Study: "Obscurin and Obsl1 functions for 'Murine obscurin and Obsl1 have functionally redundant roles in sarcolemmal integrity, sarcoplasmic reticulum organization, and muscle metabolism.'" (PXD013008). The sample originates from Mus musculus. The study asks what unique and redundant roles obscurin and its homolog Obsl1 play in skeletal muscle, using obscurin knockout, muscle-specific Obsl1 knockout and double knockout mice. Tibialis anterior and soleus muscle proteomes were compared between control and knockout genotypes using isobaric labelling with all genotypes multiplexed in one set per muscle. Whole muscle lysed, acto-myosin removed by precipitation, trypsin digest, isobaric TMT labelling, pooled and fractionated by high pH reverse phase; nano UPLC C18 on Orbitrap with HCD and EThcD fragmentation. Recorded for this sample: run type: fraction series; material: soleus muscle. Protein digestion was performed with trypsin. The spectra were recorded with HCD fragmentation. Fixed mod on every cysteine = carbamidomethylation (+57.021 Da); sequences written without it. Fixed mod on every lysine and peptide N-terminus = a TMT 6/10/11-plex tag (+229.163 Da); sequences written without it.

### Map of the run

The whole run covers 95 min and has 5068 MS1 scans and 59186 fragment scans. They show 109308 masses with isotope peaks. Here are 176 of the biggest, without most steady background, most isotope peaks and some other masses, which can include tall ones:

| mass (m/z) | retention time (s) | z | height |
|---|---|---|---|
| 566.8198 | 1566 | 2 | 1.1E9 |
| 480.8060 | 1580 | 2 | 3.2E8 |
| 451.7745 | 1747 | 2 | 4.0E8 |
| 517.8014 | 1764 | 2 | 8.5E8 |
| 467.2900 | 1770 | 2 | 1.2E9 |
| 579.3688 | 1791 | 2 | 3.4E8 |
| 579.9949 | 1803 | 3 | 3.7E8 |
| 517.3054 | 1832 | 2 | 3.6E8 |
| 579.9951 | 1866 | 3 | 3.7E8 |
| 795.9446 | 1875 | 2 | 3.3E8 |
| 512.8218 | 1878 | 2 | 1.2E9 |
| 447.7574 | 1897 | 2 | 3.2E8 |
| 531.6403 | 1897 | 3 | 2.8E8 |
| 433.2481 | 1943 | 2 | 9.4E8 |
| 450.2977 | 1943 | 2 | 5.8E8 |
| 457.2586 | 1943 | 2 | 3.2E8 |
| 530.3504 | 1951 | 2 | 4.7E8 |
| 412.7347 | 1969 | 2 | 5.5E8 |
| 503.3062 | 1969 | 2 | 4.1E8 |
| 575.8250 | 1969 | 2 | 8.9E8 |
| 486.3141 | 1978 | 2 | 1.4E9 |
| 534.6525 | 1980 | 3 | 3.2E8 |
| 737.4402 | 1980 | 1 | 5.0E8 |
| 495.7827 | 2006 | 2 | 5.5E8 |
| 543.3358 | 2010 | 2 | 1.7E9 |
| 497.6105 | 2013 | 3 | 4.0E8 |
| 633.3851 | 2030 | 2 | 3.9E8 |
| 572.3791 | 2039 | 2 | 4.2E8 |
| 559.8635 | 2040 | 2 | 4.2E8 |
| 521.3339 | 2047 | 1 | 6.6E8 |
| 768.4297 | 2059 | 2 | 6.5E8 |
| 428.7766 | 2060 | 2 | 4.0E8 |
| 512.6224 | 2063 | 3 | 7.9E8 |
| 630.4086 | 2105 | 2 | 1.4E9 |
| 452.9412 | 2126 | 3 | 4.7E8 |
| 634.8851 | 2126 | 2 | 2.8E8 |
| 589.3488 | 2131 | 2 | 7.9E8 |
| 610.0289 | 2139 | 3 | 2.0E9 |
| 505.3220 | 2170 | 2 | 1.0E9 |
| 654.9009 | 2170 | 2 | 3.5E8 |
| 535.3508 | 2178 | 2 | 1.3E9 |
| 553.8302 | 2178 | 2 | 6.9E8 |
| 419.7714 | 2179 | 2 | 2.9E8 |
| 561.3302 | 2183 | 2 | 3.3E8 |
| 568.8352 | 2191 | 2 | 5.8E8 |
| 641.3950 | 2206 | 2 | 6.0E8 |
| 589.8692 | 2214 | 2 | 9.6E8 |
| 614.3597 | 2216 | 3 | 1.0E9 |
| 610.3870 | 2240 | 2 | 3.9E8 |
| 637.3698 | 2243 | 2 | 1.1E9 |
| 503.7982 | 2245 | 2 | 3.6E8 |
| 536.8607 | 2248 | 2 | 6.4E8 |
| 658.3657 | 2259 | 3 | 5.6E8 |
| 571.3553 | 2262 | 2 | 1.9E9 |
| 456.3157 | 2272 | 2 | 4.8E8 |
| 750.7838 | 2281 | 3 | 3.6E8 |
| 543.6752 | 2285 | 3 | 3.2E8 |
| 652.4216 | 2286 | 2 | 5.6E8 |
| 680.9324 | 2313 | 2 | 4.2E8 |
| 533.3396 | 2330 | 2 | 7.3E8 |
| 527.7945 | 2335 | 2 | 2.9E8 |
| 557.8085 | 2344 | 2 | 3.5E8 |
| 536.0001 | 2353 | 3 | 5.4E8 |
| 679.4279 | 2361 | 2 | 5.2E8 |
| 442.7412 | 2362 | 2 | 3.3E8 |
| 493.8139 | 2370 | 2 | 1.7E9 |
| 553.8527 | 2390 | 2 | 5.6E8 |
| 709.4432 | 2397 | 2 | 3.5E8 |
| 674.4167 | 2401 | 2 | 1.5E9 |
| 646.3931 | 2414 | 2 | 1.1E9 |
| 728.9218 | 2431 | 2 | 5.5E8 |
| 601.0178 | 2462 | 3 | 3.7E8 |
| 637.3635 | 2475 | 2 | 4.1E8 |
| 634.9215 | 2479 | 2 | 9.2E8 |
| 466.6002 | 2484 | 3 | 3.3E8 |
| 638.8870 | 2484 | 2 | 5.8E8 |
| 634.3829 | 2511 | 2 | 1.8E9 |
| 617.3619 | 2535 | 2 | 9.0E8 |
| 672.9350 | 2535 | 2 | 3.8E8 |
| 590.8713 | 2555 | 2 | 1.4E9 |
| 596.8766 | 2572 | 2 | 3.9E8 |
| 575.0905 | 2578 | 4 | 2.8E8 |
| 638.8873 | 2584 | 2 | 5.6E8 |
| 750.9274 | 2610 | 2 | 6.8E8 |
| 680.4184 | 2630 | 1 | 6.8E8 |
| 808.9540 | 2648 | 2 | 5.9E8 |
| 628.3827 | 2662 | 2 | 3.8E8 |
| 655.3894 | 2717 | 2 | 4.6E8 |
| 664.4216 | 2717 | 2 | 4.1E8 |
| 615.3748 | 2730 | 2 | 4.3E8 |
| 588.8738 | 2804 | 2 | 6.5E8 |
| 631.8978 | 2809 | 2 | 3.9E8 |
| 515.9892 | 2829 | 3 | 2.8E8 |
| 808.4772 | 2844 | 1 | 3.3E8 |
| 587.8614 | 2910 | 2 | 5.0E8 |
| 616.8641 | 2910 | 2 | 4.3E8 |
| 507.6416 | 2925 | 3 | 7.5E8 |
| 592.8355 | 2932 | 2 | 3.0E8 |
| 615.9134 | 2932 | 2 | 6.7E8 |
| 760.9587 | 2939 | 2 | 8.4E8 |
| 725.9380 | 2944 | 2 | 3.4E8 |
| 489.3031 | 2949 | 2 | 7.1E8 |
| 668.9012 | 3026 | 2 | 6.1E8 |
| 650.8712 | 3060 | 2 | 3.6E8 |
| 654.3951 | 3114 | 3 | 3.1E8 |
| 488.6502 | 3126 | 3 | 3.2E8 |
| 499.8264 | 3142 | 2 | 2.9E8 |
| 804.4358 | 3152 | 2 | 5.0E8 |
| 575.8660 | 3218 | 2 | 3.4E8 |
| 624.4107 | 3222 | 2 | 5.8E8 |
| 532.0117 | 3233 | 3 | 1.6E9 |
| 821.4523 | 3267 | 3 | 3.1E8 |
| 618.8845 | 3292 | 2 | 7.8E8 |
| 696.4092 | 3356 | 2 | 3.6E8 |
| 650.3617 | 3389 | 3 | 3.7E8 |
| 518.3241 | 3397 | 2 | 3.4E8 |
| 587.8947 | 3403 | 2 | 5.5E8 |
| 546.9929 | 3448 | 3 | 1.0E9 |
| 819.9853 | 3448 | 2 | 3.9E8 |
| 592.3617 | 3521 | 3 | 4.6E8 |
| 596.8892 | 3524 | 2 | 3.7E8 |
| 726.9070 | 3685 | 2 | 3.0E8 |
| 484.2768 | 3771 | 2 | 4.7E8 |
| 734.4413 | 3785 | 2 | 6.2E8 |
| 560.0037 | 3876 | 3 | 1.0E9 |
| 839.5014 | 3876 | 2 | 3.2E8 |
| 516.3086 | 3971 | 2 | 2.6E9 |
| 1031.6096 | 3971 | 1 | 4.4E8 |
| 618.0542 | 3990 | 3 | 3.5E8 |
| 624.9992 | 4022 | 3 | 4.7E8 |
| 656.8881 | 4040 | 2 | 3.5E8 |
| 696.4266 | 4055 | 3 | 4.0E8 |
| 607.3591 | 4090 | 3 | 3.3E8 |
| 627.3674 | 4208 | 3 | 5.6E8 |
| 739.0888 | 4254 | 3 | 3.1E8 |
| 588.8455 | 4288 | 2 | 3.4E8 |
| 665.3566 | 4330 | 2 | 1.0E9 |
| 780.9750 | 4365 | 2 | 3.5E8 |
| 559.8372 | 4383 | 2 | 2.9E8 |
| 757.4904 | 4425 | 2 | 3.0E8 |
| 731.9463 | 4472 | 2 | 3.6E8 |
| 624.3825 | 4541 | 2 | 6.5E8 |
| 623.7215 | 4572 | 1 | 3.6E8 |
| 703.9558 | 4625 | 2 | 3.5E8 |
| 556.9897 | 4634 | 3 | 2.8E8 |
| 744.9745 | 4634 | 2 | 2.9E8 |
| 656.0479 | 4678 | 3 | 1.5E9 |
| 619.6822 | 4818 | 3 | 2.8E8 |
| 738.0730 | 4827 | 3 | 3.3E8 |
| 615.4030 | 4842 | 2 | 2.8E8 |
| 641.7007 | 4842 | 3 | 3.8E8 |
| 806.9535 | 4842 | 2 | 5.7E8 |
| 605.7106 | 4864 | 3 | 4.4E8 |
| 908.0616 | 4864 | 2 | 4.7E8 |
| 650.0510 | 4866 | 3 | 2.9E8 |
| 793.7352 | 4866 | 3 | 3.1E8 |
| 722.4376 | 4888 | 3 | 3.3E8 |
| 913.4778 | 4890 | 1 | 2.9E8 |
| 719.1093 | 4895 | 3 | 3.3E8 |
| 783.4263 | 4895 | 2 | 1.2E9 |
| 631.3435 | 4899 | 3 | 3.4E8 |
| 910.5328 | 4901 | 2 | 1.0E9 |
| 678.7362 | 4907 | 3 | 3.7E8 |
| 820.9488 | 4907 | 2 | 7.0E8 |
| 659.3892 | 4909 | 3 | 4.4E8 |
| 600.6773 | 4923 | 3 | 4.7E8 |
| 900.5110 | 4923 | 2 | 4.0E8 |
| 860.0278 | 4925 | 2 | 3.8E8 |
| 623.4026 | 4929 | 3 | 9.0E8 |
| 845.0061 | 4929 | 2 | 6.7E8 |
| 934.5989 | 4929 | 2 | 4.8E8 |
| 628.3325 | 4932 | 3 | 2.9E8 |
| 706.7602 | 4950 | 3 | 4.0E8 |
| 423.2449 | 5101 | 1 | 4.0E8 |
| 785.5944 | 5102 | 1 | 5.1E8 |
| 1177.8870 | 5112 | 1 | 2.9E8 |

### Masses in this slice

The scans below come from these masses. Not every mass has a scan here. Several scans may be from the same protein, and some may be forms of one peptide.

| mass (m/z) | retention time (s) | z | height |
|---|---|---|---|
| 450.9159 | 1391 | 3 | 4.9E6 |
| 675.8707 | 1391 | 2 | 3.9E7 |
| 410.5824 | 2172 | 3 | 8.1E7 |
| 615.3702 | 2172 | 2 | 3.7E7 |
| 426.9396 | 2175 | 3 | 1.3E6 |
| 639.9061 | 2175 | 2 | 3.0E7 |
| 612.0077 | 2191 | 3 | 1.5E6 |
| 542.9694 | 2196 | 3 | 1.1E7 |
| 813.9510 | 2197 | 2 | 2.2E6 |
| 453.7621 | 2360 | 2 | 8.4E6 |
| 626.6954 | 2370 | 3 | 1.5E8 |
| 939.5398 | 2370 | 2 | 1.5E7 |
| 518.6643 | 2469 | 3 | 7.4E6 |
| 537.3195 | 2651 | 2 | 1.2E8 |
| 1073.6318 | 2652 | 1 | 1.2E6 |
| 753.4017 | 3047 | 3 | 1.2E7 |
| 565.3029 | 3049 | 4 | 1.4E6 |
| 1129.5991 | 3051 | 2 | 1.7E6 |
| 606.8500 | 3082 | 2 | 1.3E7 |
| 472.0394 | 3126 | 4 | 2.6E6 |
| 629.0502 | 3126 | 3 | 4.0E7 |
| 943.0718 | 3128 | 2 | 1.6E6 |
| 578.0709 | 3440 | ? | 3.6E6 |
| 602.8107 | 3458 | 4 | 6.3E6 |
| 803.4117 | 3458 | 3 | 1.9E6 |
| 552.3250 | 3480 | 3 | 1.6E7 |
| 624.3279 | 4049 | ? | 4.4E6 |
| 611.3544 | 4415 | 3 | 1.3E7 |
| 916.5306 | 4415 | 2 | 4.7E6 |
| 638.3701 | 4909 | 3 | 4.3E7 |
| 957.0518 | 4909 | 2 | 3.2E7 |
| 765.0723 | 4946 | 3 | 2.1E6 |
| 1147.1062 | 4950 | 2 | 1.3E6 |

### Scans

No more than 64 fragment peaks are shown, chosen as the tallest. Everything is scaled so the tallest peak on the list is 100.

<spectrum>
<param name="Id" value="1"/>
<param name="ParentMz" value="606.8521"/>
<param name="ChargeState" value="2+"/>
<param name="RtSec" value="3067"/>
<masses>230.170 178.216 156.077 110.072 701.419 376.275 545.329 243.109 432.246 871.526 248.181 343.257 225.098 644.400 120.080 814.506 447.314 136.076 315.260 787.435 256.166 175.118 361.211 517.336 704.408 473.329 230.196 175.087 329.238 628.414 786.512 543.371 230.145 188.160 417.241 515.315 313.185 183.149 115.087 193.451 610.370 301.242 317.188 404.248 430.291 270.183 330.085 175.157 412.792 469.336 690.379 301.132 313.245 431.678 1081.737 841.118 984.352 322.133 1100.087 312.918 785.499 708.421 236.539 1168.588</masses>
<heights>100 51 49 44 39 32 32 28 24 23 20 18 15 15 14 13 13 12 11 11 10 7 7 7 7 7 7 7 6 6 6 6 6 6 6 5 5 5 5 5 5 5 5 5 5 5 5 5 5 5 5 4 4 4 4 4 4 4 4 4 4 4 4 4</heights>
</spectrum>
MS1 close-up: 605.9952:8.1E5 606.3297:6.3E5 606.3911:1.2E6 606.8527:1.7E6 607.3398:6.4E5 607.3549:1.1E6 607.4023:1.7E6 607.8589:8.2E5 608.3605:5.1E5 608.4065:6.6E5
Proposed sequence: MALVGLGVSH
Estimated confidence: very strong, 99%
From: Cytochrome b-c1 complex subunit 2, mitochondrial (Uqcrc2, Q9DB77)
Annotation: 156.077 y1+, 243.109 y2+, 361.211 b1+, 432.246 b2+, 545.329 b3+, 644.400 b4+, 701.419 b5+, 814.506 b6+, 871.526 b7+, 225.098 y2-H2O+, 404.248 a2+, 517.336 a3+, 786.512 a6+, 270.183 internal-LVG, 110.072 H immonium, 230.170 cleaved tag

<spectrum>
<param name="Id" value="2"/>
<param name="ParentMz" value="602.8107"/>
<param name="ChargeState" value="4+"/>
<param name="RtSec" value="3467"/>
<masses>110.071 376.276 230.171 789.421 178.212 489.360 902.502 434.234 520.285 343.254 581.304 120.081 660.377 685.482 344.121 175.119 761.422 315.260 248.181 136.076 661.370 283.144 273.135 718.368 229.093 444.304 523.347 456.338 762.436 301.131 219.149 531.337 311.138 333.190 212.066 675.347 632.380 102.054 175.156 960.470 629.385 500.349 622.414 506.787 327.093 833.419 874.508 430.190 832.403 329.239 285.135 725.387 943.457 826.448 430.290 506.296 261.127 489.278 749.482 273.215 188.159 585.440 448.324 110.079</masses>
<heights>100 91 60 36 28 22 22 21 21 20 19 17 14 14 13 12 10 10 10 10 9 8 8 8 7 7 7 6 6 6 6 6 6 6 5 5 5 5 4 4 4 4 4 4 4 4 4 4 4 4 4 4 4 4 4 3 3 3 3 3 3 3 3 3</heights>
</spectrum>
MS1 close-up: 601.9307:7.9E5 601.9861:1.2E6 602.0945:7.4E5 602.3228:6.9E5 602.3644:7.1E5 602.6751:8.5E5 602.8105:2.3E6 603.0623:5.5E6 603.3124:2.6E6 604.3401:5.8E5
Proposed sequence: ITSEELHYFVQNHFTSAR
Estimated confidence: very strong, 99%
From: Cytochrome b-c1 complex subunit 2, mitochondrial (Uqcrc2, Q9DB77)
Annotation: 175.119 y1+, 333.190 y3+, 434.234 y4+, 581.304 y5+, 718.368 y6+, 832.403 y7+, 960.470 y8+, 343.254 b1+, 444.304 b2+, 531.337 b3+, 660.377 b4+, 789.421 b5+, 902.502 b6+, 520.285 b7++, 675.347 b9++, 315.260 a1+, 632.380 a4+, 761.422 a5+, 874.508 a6+, 273.135 internal-HY-CO, 283.144 internal-YF-CO, 285.135 internal-HF, 301.131 internal-HY, 311.138 internal-YF, 102.054 E immonium, 110.071 H immonium, 120.081 F immonium, 136.076 Y immonium, 230.171 cleaved tag

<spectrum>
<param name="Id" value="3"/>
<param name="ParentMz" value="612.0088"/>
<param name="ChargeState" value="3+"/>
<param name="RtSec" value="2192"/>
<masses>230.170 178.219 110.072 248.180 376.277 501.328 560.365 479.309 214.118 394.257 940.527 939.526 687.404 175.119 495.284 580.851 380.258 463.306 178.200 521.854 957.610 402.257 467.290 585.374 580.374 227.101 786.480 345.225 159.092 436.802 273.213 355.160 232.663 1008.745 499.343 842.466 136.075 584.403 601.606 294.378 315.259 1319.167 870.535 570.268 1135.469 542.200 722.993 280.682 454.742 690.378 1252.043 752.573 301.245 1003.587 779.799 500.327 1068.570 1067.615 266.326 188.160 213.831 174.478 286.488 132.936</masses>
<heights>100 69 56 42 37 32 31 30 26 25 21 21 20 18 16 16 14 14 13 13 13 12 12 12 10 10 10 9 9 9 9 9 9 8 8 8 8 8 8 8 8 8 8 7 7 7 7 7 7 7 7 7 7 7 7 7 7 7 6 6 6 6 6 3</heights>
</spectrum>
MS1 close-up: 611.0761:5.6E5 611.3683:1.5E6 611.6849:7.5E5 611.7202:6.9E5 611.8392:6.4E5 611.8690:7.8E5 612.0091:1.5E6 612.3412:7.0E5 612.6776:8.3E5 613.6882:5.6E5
Proposed sequence: TAVWVSGSQEPSK
Estimated confidence: very strong, 99%
From: Endothelial protein C receptor (Procr, Q64695)
Annotation: 376.277 y1+, 463.306 y2+, 560.365 y3+, 280.682 y3++, 402.257 b2+, 501.328 b3+, 687.404 b4+, 786.480 b5+, 159.092 W immonium, 230.170 cleaved tag

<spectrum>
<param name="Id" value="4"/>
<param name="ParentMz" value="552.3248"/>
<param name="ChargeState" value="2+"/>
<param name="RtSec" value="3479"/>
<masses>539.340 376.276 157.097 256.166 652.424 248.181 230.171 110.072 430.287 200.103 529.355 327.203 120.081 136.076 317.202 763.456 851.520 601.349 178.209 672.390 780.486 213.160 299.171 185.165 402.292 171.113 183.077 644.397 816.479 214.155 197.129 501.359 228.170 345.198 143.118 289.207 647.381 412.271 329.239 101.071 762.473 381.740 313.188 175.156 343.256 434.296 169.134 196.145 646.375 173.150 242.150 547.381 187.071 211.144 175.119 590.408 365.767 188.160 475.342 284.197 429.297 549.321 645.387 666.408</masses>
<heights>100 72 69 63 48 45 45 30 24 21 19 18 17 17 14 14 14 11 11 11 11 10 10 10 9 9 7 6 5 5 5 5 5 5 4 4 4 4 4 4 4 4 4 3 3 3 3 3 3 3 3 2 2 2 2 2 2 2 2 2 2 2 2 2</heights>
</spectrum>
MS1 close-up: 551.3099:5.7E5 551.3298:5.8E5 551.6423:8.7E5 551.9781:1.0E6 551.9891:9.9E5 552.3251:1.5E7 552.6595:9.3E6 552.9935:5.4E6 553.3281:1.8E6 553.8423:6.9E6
Proposed sequence: unidentified

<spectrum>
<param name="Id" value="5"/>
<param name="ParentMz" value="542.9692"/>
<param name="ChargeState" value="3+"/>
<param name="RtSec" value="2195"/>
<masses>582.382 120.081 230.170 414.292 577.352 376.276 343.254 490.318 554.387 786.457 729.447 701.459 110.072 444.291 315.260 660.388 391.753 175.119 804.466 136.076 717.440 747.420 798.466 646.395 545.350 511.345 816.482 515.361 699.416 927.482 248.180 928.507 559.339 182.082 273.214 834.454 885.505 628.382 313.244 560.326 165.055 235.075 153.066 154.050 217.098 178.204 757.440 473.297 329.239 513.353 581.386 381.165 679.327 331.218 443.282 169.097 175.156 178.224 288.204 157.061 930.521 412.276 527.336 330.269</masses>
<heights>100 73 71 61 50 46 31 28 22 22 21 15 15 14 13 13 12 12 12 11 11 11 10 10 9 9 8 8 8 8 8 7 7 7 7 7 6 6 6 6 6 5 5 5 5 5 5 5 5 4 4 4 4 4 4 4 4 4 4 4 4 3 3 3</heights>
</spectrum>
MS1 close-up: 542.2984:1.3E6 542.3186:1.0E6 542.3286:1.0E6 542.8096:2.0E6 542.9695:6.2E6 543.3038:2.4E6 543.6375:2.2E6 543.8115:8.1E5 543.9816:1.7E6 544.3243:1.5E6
Proposed sequence: IAPAFSSM(+15.99)SNK
Estimated confidence: very strong, 99%
From: Thioredoxin-like protein 1 (Txnl1, Q8CDN6)
Annotation: 376.276 y1+, 490.318 y2+, 577.352 y3+, 343.254 b1+, 414.292 b2+, 511.345 b3+, 582.382 b4+, 729.447 b5+, 816.482 b6+, 473.297 y2-NH3+, 559.339 y3-H2O+, 560.326 y3-NH3+, 660.388 y4-CH4SO+, 747.420 y5-CH4SO+, 834.454 y6-CH4SO+, 798.466 b6-H2O+, 885.505 b7-H2O+, 315.260 a1+, 554.387 a4+, 701.459 a5+, 169.097 internal-AP, 235.075 internal-SM(+15.99), 120.081 F immonium, 230.170 cleaved tag

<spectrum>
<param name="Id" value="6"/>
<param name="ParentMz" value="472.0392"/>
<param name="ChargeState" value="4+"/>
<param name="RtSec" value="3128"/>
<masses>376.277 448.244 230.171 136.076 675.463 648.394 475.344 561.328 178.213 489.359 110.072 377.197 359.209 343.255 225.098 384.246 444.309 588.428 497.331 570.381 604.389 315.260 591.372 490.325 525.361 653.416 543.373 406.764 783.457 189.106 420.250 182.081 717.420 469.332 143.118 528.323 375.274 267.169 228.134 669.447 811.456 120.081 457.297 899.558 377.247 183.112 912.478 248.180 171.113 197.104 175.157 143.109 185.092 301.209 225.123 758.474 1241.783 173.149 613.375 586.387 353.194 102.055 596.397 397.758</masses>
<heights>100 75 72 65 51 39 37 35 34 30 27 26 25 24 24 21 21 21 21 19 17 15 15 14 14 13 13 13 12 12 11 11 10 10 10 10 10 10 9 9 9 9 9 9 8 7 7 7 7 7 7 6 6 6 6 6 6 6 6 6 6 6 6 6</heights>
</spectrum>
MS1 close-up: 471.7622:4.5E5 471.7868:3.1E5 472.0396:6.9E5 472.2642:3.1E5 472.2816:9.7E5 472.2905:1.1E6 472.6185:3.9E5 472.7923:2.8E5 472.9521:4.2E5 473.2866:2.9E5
Proposed sequence: M(+15.99)ALVGLGVSHSVLK
Estimated confidence: very strong, 99%
From: Cytochrome b-c1 complex subunit 2, mitochondrial (Uqcrc2, Q9DB77)
Annotation: 376.277 y1+, 489.359 y2+, 588.428 y3+, 675.463 y4+, 406.764 y5++, 899.558 y6+, 528.323 y8++, 613.375 y10++, 448.244 b2+, 561.328 b3+, 717.420 b5+, 397.758 y5-H2O++, 384.246 b2-CH4SO+, 497.331 b3-CH4SO+, 596.397 b4-CH4SO+, 653.416 b5-CH4SO+, 420.250 a2+, 228.134 internal-GLG, 110.072 H immonium, 230.171 cleaved tag

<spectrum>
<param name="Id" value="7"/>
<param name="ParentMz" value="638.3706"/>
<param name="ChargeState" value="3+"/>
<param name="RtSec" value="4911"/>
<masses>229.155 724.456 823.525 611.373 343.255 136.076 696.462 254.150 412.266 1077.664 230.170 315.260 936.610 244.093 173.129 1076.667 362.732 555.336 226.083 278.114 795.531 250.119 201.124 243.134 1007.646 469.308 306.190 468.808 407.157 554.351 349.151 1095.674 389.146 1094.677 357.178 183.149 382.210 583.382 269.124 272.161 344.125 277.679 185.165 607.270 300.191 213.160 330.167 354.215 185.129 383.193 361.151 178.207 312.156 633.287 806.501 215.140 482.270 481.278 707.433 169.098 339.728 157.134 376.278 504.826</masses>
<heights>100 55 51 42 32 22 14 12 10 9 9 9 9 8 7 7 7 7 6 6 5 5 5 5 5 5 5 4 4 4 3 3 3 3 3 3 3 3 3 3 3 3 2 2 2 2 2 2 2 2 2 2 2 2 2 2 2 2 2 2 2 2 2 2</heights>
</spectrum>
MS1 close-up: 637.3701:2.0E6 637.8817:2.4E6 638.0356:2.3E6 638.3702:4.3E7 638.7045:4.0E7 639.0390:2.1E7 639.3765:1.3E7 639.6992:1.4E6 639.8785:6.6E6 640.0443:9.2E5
Proposed sequence: LPNGLVIASLENYAPL
Estimated confidence: very strong, 99%
From: Cytochrome b-c1 complex subunit 2, mitochondrial (Uqcrc2, Q9DB77)
Annotation: 229.155 y2+, 300.191 y3+, 343.255 b1+, 554.351 b3+, 611.373 b4+, 724.456 b5+, 823.525 b6+, 936.610 b7+, 1007.646 b8+, 1094.677 b9+, 707.433 b5-NH3+, 806.501 b6-NH3+, 1076.667 b9-H2O+, 315.260 a1+, 696.462 a5+, 795.531 a6+, 157.134 internal-IA-CO, 169.098 internal-AP, 173.129 internal-SL-CO, 185.129 internal-IA, 185.165 internal-LV-CO, 201.124 internal-SL, 213.160 internal-LV, 215.140 internal-LE-CO, 226.083 internal-EN-H2O, 243.134 internal-LE, 244.093 internal-EN, 250.119 internal-NY-CO, 254.150 internal-IAS-H2O, 269.124 internal-PNG, 272.161 internal-IAS, 278.114 internal-NY, 312.156 internal-SLE-H2O, 330.167 internal-SLE, 349.151 internal-NYA, 357.178 internal-LEN, 382.210 internal-PNGL, 389.146 internal-ENY-H2O, 407.157 internal-ENY, 481.278 internal-PNGLV, 136.076 Y immonium, 230.170 cleaved tag, 1077.664 b9-H2O+ M+1, 1095.674 b9+ M+1

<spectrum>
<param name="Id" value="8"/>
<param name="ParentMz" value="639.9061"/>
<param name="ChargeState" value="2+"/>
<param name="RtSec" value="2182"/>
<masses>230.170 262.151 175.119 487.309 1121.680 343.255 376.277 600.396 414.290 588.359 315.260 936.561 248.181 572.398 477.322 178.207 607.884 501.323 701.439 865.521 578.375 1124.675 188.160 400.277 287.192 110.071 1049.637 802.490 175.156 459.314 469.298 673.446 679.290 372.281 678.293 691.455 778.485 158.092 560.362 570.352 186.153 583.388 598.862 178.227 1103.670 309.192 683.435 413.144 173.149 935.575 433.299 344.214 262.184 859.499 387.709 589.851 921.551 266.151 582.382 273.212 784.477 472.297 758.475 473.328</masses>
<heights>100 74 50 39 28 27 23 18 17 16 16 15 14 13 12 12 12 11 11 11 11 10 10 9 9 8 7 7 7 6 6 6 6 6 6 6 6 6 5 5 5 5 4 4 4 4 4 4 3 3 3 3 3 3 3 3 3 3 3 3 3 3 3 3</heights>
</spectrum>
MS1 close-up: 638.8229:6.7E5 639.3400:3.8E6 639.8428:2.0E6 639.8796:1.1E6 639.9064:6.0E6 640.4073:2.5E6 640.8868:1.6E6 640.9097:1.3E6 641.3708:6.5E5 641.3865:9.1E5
Proposed sequence: LASSLTTK
Estimated confidence: very strong, 99%
From: Cytochrome b-c1 complex subunit 2, mitochondrial (Uqcrc2, Q9DB77)
Annotation: 376.277 y1+, 477.322 y2+, 578.375 y3+, 691.455 y4+, 778.485 y5+, 865.521 y6+, 936.561 y7+, 343.255 b1+, 414.290 b2+, 501.323 b3+, 588.359 b4+, 701.439 b5+, 802.490 b6+, 459.314 y2-H2O+, 560.362 y3-H2O+, 673.446 y4-H2O+, 570.352 b4-H2O+, 683.435 b5-H2O+, 784.477 b6-H2O+, 315.260 a1+, 473.328 a3+, 230.170 cleaved tag

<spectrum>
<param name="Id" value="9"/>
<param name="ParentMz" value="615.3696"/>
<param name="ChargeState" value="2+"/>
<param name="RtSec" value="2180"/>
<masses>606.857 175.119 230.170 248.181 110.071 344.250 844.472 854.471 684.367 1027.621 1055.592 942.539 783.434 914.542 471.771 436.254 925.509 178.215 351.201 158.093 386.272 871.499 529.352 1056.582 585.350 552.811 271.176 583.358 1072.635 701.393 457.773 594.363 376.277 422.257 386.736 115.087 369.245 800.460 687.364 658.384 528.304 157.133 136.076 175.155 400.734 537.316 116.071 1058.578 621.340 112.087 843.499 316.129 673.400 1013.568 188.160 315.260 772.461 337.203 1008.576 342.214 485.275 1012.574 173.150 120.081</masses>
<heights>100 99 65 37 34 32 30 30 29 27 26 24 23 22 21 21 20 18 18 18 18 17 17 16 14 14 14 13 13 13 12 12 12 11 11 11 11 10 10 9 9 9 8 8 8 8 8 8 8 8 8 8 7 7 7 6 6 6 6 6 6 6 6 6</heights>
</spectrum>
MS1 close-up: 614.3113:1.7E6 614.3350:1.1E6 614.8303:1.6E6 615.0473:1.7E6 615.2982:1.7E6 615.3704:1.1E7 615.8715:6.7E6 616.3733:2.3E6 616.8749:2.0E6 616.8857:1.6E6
Proposed sequence: RWEVAALR
Estimated confidence: very strong, 99%
From: Cytochrome b-c1 complex subunit 2, mitochondrial (Uqcrc2, Q9DB77)
Annotation: 175.119 y1+, 529.352 y5+, 658.384 y6+, 844.472 y7+, 386.272 b1+, 701.393 b3+, 800.460 b4+, 400.734 b4++, 871.499 b5+, 436.254 b5++, 942.539 b6+, 471.771 b6++, 158.093 y1-NH3+, 271.176 y2-NH3+, 342.214 y3-NH3+, 684.367 b3-NH3+, 783.434 b4-NH3+, 854.471 b5-NH3+, 925.509 b6-NH3+, 673.400 a3+, 843.499 a5+, 914.542 a6+, 606.857 precursor-NH3++, 316.129 internal-WE, 112.087 R-NH3 immonium, 230.170 cleaved tag

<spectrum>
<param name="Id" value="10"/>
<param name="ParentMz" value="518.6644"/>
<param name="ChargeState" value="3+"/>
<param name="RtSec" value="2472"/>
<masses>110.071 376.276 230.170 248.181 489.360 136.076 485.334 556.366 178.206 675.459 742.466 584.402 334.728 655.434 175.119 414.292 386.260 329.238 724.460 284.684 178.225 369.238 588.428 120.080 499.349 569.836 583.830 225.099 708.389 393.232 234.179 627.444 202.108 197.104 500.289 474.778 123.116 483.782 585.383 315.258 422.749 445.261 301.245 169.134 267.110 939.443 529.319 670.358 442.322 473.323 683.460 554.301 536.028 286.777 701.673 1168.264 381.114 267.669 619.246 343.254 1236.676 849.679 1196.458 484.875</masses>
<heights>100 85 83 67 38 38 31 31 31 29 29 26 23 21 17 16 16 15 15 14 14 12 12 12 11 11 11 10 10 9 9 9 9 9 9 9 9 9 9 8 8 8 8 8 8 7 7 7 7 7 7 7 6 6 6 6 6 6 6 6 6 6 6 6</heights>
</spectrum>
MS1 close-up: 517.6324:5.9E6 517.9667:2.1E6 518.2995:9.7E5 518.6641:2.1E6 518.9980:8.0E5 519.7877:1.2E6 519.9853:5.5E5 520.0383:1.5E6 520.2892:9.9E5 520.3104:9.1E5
Relative to scan 6, this peptide measures about 331.16 Da lighter. Shared peaks include that scan's y1+, y2+, y3+ and y4+. Moved by the same mass: scan 6's b5+ to 386.260 (b2+ here).
Proposed sequence: VGLGVSHSVLK
Estimated confidence: very strong, 99%
From: Cytochrome b-c1 complex subunit 2, mitochondrial (Uqcrc2, Q9DB77)
Annotation: 376.276 y1+, 489.360 y2+, 588.428 y3+, 675.459 y4+, 329.238 b1+, 386.260 b2+, 499.349 b3+, 556.366 b4+, 655.434 b5+, 742.466 b6+, 483.782 b8++, 724.460 b6-H2O+, 474.778 b8-H2O++, 301.245 a1+, 110.071 H immonium, 230.170 cleaved tag

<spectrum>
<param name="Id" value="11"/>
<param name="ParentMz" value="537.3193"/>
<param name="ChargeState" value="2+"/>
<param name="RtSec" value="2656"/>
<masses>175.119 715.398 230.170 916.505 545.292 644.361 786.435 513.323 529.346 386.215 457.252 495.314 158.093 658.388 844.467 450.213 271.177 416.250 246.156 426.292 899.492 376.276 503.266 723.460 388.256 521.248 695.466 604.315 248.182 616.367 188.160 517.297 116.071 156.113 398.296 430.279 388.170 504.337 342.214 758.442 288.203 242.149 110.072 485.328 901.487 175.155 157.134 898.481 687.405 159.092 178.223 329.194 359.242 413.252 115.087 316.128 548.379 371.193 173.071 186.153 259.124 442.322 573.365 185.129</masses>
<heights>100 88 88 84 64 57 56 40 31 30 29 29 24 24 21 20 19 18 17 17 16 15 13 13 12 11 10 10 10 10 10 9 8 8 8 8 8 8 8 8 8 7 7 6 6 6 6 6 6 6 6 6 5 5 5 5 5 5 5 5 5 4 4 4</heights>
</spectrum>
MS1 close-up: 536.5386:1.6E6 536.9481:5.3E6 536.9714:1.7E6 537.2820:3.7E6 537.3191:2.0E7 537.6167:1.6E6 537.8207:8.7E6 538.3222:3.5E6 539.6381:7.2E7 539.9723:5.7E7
Relative to scan 9, this peptide measures about 156.10 Da lighter. Shared peaks include scan 9's y1+, y5+ and y6+. Moved by the same mass: that scan's b3+ to 545.292 (b2+ here), b4+ to 644.361 (b3+ here), b5+ to 715.398 (b4+ here), b6+ to 786.435 (b5+ here).
Proposed sequence: WEVAALR
Estimated confidence: very strong, 99%
From: Cytochrome b-c1 complex subunit 2, mitochondrial (Uqcrc2, Q9DB77)
Annotation: 175.119 y1+, 288.203 y2+, 359.242 y3+, 430.279 y4+, 529.346 y5+, 658.388 y6+, 416.250 b1+, 545.292 b2+, 644.361 b3+, 715.398 b4+, 786.435 b5+, 158.093 y1-NH3+, 271.177 y2-NH3+, 342.214 y3-NH3+, 413.252 y4-NH3+, 388.256 a1+, 517.297 a2+, 616.367 a3+, 687.405 a4+, 758.442 a5+, 157.134 internal-AL-CO, 185.129 internal-AL, 242.149 internal-VAA, 371.193 internal-EVAA, 159.092 W immonium, 230.170 cleaved tag

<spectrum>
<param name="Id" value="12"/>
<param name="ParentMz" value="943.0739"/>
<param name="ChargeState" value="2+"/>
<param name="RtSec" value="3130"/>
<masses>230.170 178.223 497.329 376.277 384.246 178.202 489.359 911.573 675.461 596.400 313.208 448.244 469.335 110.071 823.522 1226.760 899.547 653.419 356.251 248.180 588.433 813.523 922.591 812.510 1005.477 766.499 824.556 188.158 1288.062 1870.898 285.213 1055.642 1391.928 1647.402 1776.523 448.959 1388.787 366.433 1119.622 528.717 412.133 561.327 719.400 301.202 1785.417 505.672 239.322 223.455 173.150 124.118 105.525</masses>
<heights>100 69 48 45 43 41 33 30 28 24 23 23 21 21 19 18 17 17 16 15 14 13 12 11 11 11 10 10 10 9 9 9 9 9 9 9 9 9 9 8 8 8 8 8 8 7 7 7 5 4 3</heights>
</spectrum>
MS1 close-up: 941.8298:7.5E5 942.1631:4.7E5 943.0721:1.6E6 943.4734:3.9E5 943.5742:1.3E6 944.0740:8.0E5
Same neutral mass as scan 6, in a different charge state and at about the same time. Recurring here: that scan's b2+, b3+, y1+, y2+, y3+, y4+ and y6+.
Proposed sequence: M(+15.99)ALVGLGVSHSVLK
Estimated confidence: very strong, 99%
From: Cytochrome b-c1 complex subunit 2, mitochondrial (Uqcrc2, Q9DB77)
Annotation: 376.277 y1+, 489.359 y2+, 588.433 y3+, 675.461 y4+, 812.510 y5+, 899.547 y6+, 1055.642 y8+, 448.244 b2+, 561.327 b3+, 384.246 b2-CH4SO+, 497.329 b3-CH4SO+, 596.400 b4-CH4SO+, 653.419 b5-CH4SO+, 766.499 b6-CH4SO+, 823.522 b7-CH4SO+, 922.591 b8-CH4SO+, 110.071 H immonium, 230.170 cleaved tag

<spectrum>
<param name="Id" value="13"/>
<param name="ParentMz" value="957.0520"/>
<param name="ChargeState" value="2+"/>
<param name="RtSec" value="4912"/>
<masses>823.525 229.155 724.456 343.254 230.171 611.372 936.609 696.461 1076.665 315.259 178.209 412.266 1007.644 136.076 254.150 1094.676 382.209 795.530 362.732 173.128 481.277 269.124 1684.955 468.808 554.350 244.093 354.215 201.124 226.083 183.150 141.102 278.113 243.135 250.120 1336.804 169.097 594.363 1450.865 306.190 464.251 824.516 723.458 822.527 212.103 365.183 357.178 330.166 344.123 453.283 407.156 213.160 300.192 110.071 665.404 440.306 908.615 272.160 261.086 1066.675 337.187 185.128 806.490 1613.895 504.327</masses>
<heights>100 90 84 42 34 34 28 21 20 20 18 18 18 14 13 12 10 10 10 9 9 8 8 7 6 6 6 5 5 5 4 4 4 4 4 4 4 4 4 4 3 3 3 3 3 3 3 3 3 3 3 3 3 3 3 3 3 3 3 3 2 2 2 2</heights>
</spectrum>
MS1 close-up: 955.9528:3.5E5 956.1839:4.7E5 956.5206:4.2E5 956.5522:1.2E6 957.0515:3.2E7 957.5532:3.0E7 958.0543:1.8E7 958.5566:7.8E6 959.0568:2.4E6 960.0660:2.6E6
Same neutral mass as scan 7, at another charge and at about the same time. The peaks in common include that scan's b4+, b5+, b6+, b7+, b8+, b9+, y2+ and y3+.
Proposed sequence: LPNGLVIASLENYAPL
Estimated confidence: very strong, 99%
From: Cytochrome b-c1 complex subunit 2, mitochondrial (Uqcrc2, Q9DB77)
Annotation: 229.155 y2+, 300.192 y3+, 343.254 b1+, 440.306 b2+, 554.350 b3+, 611.372 b4+, 724.456 b5+, 823.525 b6+, 936.609 b7+, 1007.644 b8+, 1094.676 b9+, 1336.804 b11+, 1684.955 b14+, 1076.665 b9-H2O+, 315.259 a1+, 696.461 a5+, 795.530 a6+, 908.615 a7+, 141.102 internal-AP-CO, 169.097 internal-AP, 173.128 internal-SL-CO, 185.128 internal-IA, 201.124 internal-SL, 212.103 internal-PN, 213.160 internal-LV, 226.083 internal-EN-H2O, 243.135 internal-LE, 244.093 internal-EN, 250.120 internal-NY-CO, 254.150 internal-IAS-H2O, 269.124 internal-PNG, 272.160 internal-IAS, 278.113 internal-NY, 330.166 internal-SLE, 357.178 internal-LEN, 382.209 internal-PNGL, 407.156 internal-ENY, 481.277 internal-PNGLV, 594.363 internal-PNGLVI, 136.076 Y immonium, 230.171 cleaved tag

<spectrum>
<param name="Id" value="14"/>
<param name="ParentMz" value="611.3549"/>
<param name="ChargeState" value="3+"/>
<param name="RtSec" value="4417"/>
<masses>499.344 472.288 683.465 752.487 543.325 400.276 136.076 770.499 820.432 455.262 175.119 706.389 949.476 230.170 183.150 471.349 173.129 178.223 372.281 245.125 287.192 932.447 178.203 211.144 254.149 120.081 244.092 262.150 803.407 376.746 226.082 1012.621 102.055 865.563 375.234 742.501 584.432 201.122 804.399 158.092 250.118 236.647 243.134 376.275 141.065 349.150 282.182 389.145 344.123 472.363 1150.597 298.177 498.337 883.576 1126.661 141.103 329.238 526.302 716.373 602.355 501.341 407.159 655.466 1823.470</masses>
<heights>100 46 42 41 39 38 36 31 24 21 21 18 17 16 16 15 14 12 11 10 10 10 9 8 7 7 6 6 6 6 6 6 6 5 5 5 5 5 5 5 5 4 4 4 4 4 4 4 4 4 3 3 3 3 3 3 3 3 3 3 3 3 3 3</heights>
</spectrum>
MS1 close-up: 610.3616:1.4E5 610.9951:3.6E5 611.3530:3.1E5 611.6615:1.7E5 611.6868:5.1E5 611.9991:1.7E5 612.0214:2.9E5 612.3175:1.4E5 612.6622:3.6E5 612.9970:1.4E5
Proposed sequence: GLVIASLENYAPLSR
Estimated confidence: very strong, 99%
From: Cytochrome b-c1 complex subunit 2, mitochondrial (Uqcrc2, Q9DB77)
Annotation: 175.119 y1+, 262.150 y2+, 375.234 y3+, 472.288 y4+, 236.647 y4++, 543.325 y5+, 706.389 y6+, 820.432 y7+, 949.476 y8+, 287.192 b1+, 400.276 b2+, 499.344 b3+, 683.465 b5+, 770.499 b6+, 883.576 b7+, 1012.621 b8+, 1126.661 b9+, 158.092 y1-NH3+, 245.125 y2-NH3+, 455.262 y4-NH3+, 526.302 y5-NH3+, 803.407 y7-NH3+, 932.447 y8-NH3+, 752.487 b6-H2O+, 865.563 b7-H2O+, 372.281 a2+, 471.349 a3+, 655.466 a5+, 742.501 a6+, 173.129 internal-SL-CO, 183.150 internal-PL-CO, 201.122 internal-SL, 211.144 internal-PL, 226.082 internal-EN-H2O, 243.134 internal-LE, 244.092 internal-EN, 282.182 internal-APL, 298.177 internal-PLS, 349.150 internal-NYA, 389.145 internal-ENY-H2O, 407.159 internal-ENY, 102.055 E immonium, 136.076 Y immonium, 230.170 cleaved tag

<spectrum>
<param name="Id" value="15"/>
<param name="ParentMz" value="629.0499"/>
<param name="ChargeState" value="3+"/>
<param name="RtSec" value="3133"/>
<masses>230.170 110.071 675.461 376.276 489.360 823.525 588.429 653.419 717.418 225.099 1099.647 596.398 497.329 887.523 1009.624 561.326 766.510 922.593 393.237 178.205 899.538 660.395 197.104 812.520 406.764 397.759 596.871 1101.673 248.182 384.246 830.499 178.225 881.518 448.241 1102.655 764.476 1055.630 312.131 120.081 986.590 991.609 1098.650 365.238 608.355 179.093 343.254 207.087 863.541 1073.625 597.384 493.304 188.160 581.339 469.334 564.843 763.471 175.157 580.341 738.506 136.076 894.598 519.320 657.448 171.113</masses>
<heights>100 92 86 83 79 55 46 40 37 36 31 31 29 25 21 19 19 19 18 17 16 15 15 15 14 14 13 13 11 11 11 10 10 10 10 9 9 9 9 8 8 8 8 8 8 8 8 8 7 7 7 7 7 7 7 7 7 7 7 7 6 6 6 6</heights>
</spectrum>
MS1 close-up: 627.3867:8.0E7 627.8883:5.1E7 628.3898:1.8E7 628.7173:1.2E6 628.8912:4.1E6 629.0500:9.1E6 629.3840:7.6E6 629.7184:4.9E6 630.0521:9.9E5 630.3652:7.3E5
The same neutral mass as scan 6, at another charge and at about the same time. The peaks in common include that scan's b2+, b3+, b5+, y1+, y2+, y3+, y4+ and y5++.
Proposed sequence: M(+15.99)ALVGLGVSHSVLK
Estimated confidence: very strong, 99%
From: Cytochrome b-c1 complex subunit 2, mitochondrial (Uqcrc2, Q9DB77)
Annotation: 376.276 y1+, 489.360 y2+, 588.429 y3+, 675.461 y4+, 812.520 y5+, 406.764 y5++, 1055.630 y8+, 448.241 b2+, 561.326 b3+, 660.395 b4+, 717.418 b5+, 830.499 b6+, 887.523 b7+, 986.590 b8+, 1073.625 b9+, 657.448 y4-H2O+, 397.759 y5-H2O++, 519.320 y8-H2O++, 384.246 b2-CH4SO+, 497.329 b3-CH4SO+, 596.398 b4-CH4SO+, 653.419 b5-CH4SO+, 823.525 b7-CH4SO+, 922.593 b8-CH4SO+, 1009.624 b9-CH4SO+, 171.113 internal-GL, 197.104 internal-SH-CO, 207.087 internal-SH-H2O, 225.099 internal-SH, 312.131 internal-SHS, 110.071 H immonium, 230.170 cleaved tag

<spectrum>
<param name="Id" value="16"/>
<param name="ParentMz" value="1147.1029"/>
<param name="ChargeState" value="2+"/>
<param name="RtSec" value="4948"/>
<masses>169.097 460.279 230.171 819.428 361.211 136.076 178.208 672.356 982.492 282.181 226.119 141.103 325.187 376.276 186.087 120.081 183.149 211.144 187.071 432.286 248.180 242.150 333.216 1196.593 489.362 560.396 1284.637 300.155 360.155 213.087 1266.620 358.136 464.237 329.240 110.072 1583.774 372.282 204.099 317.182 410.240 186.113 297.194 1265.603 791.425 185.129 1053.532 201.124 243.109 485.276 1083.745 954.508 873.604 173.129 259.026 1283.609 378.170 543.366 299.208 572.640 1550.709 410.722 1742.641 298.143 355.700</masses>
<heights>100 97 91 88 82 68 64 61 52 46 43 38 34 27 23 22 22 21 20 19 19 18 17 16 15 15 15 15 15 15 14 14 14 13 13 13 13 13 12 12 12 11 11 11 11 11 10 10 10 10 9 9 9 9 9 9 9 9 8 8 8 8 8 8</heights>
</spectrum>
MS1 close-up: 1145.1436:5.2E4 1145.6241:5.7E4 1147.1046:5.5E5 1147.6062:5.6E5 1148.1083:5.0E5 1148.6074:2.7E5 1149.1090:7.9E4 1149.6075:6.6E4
Proposed sequence: MVPDFYVDSIADLLPALQG
Estimated confidence: very strong, 99%
From: Glycerol-3-phosphate phosphatase (Pgp, Q8CHP8)
Annotation: 204.099 y2+, 317.182 y3+, 485.276 y5+, 361.211 b1+, 460.279 b2+, 672.356 b4+, 819.428 b5+, 982.492 b6+, 1196.593 b8+, 1283.609 b9+, 186.087 y2-H2O+, 187.071 y2-NH3+, 300.155 y3-NH3+, 1265.603 b9-H2O+, 333.216 a1+, 432.286 a2+, 282.181 internal-LPA, 360.155 internal-PDF, 410.240 internal-PALQ, 120.081 F immonium, 136.076 Y immonium, 230.171 cleaved tag

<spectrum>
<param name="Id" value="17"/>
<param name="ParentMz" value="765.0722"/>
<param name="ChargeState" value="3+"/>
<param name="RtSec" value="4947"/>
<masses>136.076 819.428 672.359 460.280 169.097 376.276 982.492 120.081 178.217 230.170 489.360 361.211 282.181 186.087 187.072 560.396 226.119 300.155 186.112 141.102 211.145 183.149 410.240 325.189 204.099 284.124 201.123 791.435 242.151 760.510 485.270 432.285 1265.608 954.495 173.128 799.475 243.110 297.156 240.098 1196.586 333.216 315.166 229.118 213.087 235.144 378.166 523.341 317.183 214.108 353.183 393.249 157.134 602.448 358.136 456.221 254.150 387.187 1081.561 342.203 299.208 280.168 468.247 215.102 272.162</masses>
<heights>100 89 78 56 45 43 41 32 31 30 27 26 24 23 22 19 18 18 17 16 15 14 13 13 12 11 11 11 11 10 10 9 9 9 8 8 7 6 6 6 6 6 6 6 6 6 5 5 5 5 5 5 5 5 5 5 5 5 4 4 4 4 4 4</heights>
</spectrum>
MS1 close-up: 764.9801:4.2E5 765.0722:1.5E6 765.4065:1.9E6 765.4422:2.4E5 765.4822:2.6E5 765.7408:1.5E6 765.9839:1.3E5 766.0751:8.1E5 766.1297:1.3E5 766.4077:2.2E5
The same neutral mass as scan 16, at another charge and at about the same time. The peaks in common include that scan's b2+, b4+, b5+, b6+, b8+, y2+, y3+ and y5+.
Proposed sequence: MVPDFYVDSIADLLPALQG
Estimated confidence: very strong, 99%
From: Glycerol-3-phosphate phosphatase (Pgp, Q8CHP8)
Annotation: 204.099 y2+, 317.183 y3+, 485.270 y5+, 361.211 b1+, 460.280 b2+, 672.359 b4+, 819.428 b5+, 982.492 b6+, 1081.561 b7+, 1196.586 b8+, 186.087 y2-H2O+, 187.072 y2-NH3+, 300.155 y3-NH3+, 468.247 y5-NH3+, 1265.608 b9-H2O+, 333.216 a1+, 432.285 a2+, 791.435 a5+, 954.495 a6+, 141.102 internal-PA-CO, 169.097 internal-PA, 173.128 internal-SI-CO, 183.149 internal-LP-CO, 201.123 internal-SI, 211.145 internal-LP, 213.087 internal-PD, 215.102 internal-VD, 229.118 internal-DL, 242.151 internal-LQ, 254.150 internal-SIA-H2O, 272.162 internal-SIA, 282.181 internal-LPA, 342.203 internal-DLL, 378.166 internal-YVD, 387.187 internal-DSIA, 410.240 internal-PALQ, 120.081 F immonium, 136.076 Y immonium, 230.170 cleaved tag

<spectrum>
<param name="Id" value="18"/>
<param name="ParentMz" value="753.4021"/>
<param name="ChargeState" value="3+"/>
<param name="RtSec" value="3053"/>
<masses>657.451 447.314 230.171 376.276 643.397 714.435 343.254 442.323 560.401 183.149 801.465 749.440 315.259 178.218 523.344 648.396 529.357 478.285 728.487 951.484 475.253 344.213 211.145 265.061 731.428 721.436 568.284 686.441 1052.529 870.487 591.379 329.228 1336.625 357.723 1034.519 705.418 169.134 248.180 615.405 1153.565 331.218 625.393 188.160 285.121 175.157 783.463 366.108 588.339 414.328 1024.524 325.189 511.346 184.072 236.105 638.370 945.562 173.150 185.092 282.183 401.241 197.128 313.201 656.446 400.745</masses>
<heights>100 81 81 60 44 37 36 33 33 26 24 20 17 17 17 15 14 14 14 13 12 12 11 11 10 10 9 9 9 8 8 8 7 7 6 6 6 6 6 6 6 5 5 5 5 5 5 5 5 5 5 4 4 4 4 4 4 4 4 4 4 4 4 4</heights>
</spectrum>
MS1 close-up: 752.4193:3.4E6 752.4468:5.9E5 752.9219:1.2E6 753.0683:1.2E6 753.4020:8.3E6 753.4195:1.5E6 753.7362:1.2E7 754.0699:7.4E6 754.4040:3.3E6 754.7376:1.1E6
Proposed sequence: TFIGTPVQATNM(+15.99)NDFK
Estimated confidence: very strong, 99%
From: Thioredoxin-like protein 1 (Txnl1, Q8CDN6)
Annotation: 376.276 y1+, 523.344 y2+, 638.370 y3+, 331.218 b1+, 478.285 b2+, 591.379 b3+, 648.396 b4+, 749.440 b5+, 945.562 b7+, 731.428 b5-H2O+, 230.171 cleaved tag

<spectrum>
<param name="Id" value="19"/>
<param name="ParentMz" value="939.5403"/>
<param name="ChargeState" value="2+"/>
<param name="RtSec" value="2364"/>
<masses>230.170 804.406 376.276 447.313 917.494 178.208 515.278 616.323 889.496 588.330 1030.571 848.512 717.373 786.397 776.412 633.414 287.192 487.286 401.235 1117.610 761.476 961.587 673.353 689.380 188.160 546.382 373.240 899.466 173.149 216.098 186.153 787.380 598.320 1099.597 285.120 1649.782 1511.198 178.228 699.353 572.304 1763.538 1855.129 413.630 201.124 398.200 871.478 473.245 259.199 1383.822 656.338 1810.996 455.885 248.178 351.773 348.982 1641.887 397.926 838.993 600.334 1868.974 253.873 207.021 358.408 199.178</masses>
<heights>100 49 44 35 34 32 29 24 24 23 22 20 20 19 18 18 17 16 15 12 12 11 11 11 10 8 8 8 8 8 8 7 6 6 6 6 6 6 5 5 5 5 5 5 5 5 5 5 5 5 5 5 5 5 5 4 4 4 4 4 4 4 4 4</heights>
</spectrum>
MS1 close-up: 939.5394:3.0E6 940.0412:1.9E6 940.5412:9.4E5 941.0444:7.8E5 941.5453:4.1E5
Proposed sequence: GNNTTSLLSQSVAK
Estimated confidence: very strong, 99%
From: Cytochrome b-c1 complex subunit 2, mitochondrial (Uqcrc2, Q9DB77)
Annotation: 376.276 y1+, 447.313 y2+, 546.382 y3+, 633.414 y4+, 761.476 y5+, 848.512 y6+, 961.587 y7+, 287.192 b1+, 401.235 b2+, 515.278 b3+, 616.323 b4+, 717.373 b5+, 804.406 b6+, 917.494 b7+, 1030.571 b8+, 1117.610 b9+, 598.320 b4-H2O+, 786.397 b6-H2O+, 787.380 b6-NH3+, 1099.597 b9-H2O+, 259.199 a1+, 373.240 a2+, 487.286 a3+, 588.330 a4+, 689.380 a5+, 776.412 a6+, 889.496 a7+, 201.124 internal-SL, 216.098 internal-NT, 230.170 cleaved tag

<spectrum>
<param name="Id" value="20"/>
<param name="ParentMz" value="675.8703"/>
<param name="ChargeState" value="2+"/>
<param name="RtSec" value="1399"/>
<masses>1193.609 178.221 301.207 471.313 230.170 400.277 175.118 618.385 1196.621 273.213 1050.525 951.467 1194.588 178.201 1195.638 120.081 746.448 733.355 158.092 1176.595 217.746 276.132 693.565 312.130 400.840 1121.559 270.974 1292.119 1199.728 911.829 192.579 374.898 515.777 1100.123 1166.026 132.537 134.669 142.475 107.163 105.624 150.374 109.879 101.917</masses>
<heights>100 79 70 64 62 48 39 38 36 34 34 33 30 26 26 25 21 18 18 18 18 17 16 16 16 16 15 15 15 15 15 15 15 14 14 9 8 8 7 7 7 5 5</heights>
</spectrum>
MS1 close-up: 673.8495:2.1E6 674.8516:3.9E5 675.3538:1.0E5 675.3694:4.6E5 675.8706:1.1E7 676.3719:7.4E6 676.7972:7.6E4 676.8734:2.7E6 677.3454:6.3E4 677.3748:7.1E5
Proposed sequence: AVAFQNSQTR
Estimated confidence: very strong, 99%
From: Cytochrome b-c1 complex subunit 2, mitochondrial (Uqcrc2, Q9DB77)
Annotation: 175.118 y1+, 733.355 y6+, 951.467 y8+, 1050.525 y9+, 301.207 b1+, 400.277 b2+, 471.313 b3+, 618.385 b4+, 746.448 b5+, 158.092 y1-NH3+, 273.213 a1+, 120.081 F immonium, 230.170 cleaved tag

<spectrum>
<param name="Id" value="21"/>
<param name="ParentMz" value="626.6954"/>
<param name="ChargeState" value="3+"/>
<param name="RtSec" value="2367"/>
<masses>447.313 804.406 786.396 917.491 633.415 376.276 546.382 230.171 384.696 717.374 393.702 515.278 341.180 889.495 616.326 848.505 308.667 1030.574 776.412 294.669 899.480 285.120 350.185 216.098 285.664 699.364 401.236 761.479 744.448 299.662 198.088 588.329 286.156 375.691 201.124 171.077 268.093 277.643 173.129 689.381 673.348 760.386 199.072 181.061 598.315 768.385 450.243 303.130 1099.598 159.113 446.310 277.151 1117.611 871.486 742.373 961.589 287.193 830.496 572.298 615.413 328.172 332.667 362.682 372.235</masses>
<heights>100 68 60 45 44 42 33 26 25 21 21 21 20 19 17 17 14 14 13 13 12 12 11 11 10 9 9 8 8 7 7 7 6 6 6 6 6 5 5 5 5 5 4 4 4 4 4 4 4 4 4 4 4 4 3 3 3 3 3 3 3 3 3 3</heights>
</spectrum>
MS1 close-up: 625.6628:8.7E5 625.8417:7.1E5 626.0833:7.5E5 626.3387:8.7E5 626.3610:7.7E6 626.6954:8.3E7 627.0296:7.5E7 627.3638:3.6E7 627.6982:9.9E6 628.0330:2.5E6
Same neutral mass as scan 19, in a different charge state and at about the same time. The peaks in common include that scan's b9+, y1+, y2+, y3+, y4+, y5+, y6+ and y7+.
Proposed sequence: GNNTTSLLSQSVAK
Estimated confidence: very strong, 99%
From: Cytochrome b-c1 complex subunit 2, mitochondrial (Uqcrc2, Q9DB77)
Annotation: 376.276 y1+, 447.313 y2+, 546.382 y3+, 633.415 y4+, 761.479 y5+, 848.505 y6+, 961.589 y7+, 287.193 b1+, 401.236 b2+, 515.278 b3+, 616.326 b4+, 717.374 b5+, 804.406 b6+, 917.491 b7+, 1030.574 b8+, 1117.611 b9+, 744.448 y5-NH3+, 372.235 y5-H2O++, 830.496 y6-H2O+, 598.315 b4-H2O+, 699.364 b5-H2O+, 786.396 b6-H2O+, 899.480 b7-H2O+, 1099.598 b9-H2O+, 588.329 a4+, 689.381 a5+, 776.412 a6+, 889.495 a7+, 173.129 internal-SL-CO, 198.088 internal-NT-H2O, 201.124 internal-SL, 216.098 internal-NT, 285.120 internal-SQS-H2O, 303.130 internal-SQS, 230.171 cleaved tag

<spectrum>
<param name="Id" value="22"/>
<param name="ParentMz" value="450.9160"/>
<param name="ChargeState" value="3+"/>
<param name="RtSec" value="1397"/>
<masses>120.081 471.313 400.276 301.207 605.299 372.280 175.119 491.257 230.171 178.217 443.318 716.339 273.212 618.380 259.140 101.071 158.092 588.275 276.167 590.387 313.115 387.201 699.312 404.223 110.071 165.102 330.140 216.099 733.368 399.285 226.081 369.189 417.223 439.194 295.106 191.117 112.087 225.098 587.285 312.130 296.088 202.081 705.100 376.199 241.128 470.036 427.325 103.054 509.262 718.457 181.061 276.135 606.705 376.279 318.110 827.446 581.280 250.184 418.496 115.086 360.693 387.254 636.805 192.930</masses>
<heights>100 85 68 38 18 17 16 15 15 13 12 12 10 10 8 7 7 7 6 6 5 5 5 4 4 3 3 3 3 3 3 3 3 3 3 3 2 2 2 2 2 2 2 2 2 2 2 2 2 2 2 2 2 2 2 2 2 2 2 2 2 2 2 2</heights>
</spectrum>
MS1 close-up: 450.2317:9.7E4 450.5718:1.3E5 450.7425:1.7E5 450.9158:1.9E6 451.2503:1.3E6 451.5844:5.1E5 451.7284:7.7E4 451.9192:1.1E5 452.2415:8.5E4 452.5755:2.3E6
The same neutral mass as scan 20, in a different charge state and at about the same time. Shared peaks include that scan's b1+, b2+, b3+, b4+ and y1+.
Proposed sequence: AVAFQNSQTR
Estimated confidence: very strong, 99%
From: Cytochrome b-c1 complex subunit 2, mitochondrial (Uqcrc2, Q9DB77)
Annotation: 175.119 y1+, 276.167 y2+, 404.223 y3+, 491.257 y4+, 605.299 y5+, 301.207 b1+, 400.276 b2+, 471.313 b3+, 618.380 b4+, 158.092 y1-NH3+, 259.140 y2-NH3+, 387.201 y3-NH3+, 587.285 y5-H2O+, 588.275 y5-NH3+, 716.339 y6-NH3+, 273.212 a1+, 372.280 a2+, 443.318 a3+, 590.387 a4+, 202.081 internal-NS, 216.099 internal-SQ, 276.135 internal-FQ, 312.130 internal-QNS-H2O, 330.140 internal-QNS, 101.071 Q immonium, 112.087 R-NH3 immonium, 120.081 F immonium, 230.171 cleaved tag

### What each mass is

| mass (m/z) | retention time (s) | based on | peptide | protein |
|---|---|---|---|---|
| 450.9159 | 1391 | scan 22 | AVAFQNSQTR | Uqcrc2 |
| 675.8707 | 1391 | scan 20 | AVAFQNSQTR | Uqcrc2 |
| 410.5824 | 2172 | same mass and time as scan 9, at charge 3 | RWEVAALR | Uqcrc2 |
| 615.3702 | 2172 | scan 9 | RWEVAALR | Uqcrc2 |
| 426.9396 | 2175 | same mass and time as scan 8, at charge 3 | LASSLTTK | Uqcrc2 |
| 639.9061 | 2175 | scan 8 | LASSLTTK | Uqcrc2 |
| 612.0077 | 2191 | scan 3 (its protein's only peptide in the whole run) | TAVWVSGSQEPSK | Procr (rests on one peptide) |
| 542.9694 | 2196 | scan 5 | IAPAFSSM(+15.99)SNK | Txnl1 |
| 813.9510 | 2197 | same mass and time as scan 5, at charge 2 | IAPAFSSM(+15.99)SNK | Txnl1 |
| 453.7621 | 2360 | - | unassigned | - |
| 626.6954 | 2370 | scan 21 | GNNTTSLLSQSVAK | Uqcrc2 |
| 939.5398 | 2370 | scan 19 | GNNTTSLLSQSVAK | Uqcrc2 |
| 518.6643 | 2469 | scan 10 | VGLGVSHSVLK | Uqcrc2 |
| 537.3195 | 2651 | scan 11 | WEVAALR | Uqcrc2 |
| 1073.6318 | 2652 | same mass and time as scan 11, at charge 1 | WEVAALR | Uqcrc2 |
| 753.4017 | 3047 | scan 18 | TFIGTPVQATNM(+15.99)NDFK | Txnl1 |
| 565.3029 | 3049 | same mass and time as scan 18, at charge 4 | TFIGTPVQATNM(+15.99)NDFK | Txnl1 |
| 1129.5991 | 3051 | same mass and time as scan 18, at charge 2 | TFIGTPVQATNM(+15.99)NDFK | Txnl1 |
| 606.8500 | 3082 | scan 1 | MALVGLGVSH | Uqcrc2 |
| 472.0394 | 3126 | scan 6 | M(+15.99)ALVGLGVSHSVLK | Uqcrc2 |
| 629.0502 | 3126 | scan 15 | M(+15.99)ALVGLGVSHSVLK | Uqcrc2 |
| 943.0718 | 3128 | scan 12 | M(+15.99)ALVGLGVSHSVLK | Uqcrc2 |
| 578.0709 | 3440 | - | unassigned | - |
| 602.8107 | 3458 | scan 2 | ITSEELHYFVQNHFTSAR | Uqcrc2 |
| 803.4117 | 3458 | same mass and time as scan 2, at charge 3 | ITSEELHYFVQNHFTSAR | Uqcrc2 |
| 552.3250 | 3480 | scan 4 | unassigned | - |
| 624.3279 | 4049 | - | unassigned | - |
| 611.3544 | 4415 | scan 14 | GLVIASLENYAPLSR | Uqcrc2 |
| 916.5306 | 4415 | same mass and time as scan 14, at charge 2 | GLVIASLENYAPLSR | Uqcrc2 |
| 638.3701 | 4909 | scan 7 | LPNGLVIASLENYAPL | Uqcrc2 |
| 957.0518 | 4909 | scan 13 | LPNGLVIASLENYAPL | Uqcrc2 |
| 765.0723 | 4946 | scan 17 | MVPDFYVDSIADLLPALQG | Pgp |
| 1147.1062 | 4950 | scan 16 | MVPDFYVDSIADLLPALQG | Pgp |

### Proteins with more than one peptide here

- Scans 1, 2, 6, 7, 8, 9, 10, 11, 12, 13, 14, 15, 19, 20, 21 and 22: 11 peptides of Cytochrome b-c1 complex subunit 2, mitochondrial (Uqcrc2, Q9DB77). These scans cover residues 43-60, 85-92, 148-155, 163-172, 200-231 and 302-315 of its 453 residues.
- Scans 5 and 18: 2 peptides of Thioredoxin-like protein 1 (Txnl1, Q8CDN6). These scans cover residues 40-50 and 264-279 of its 289 residues.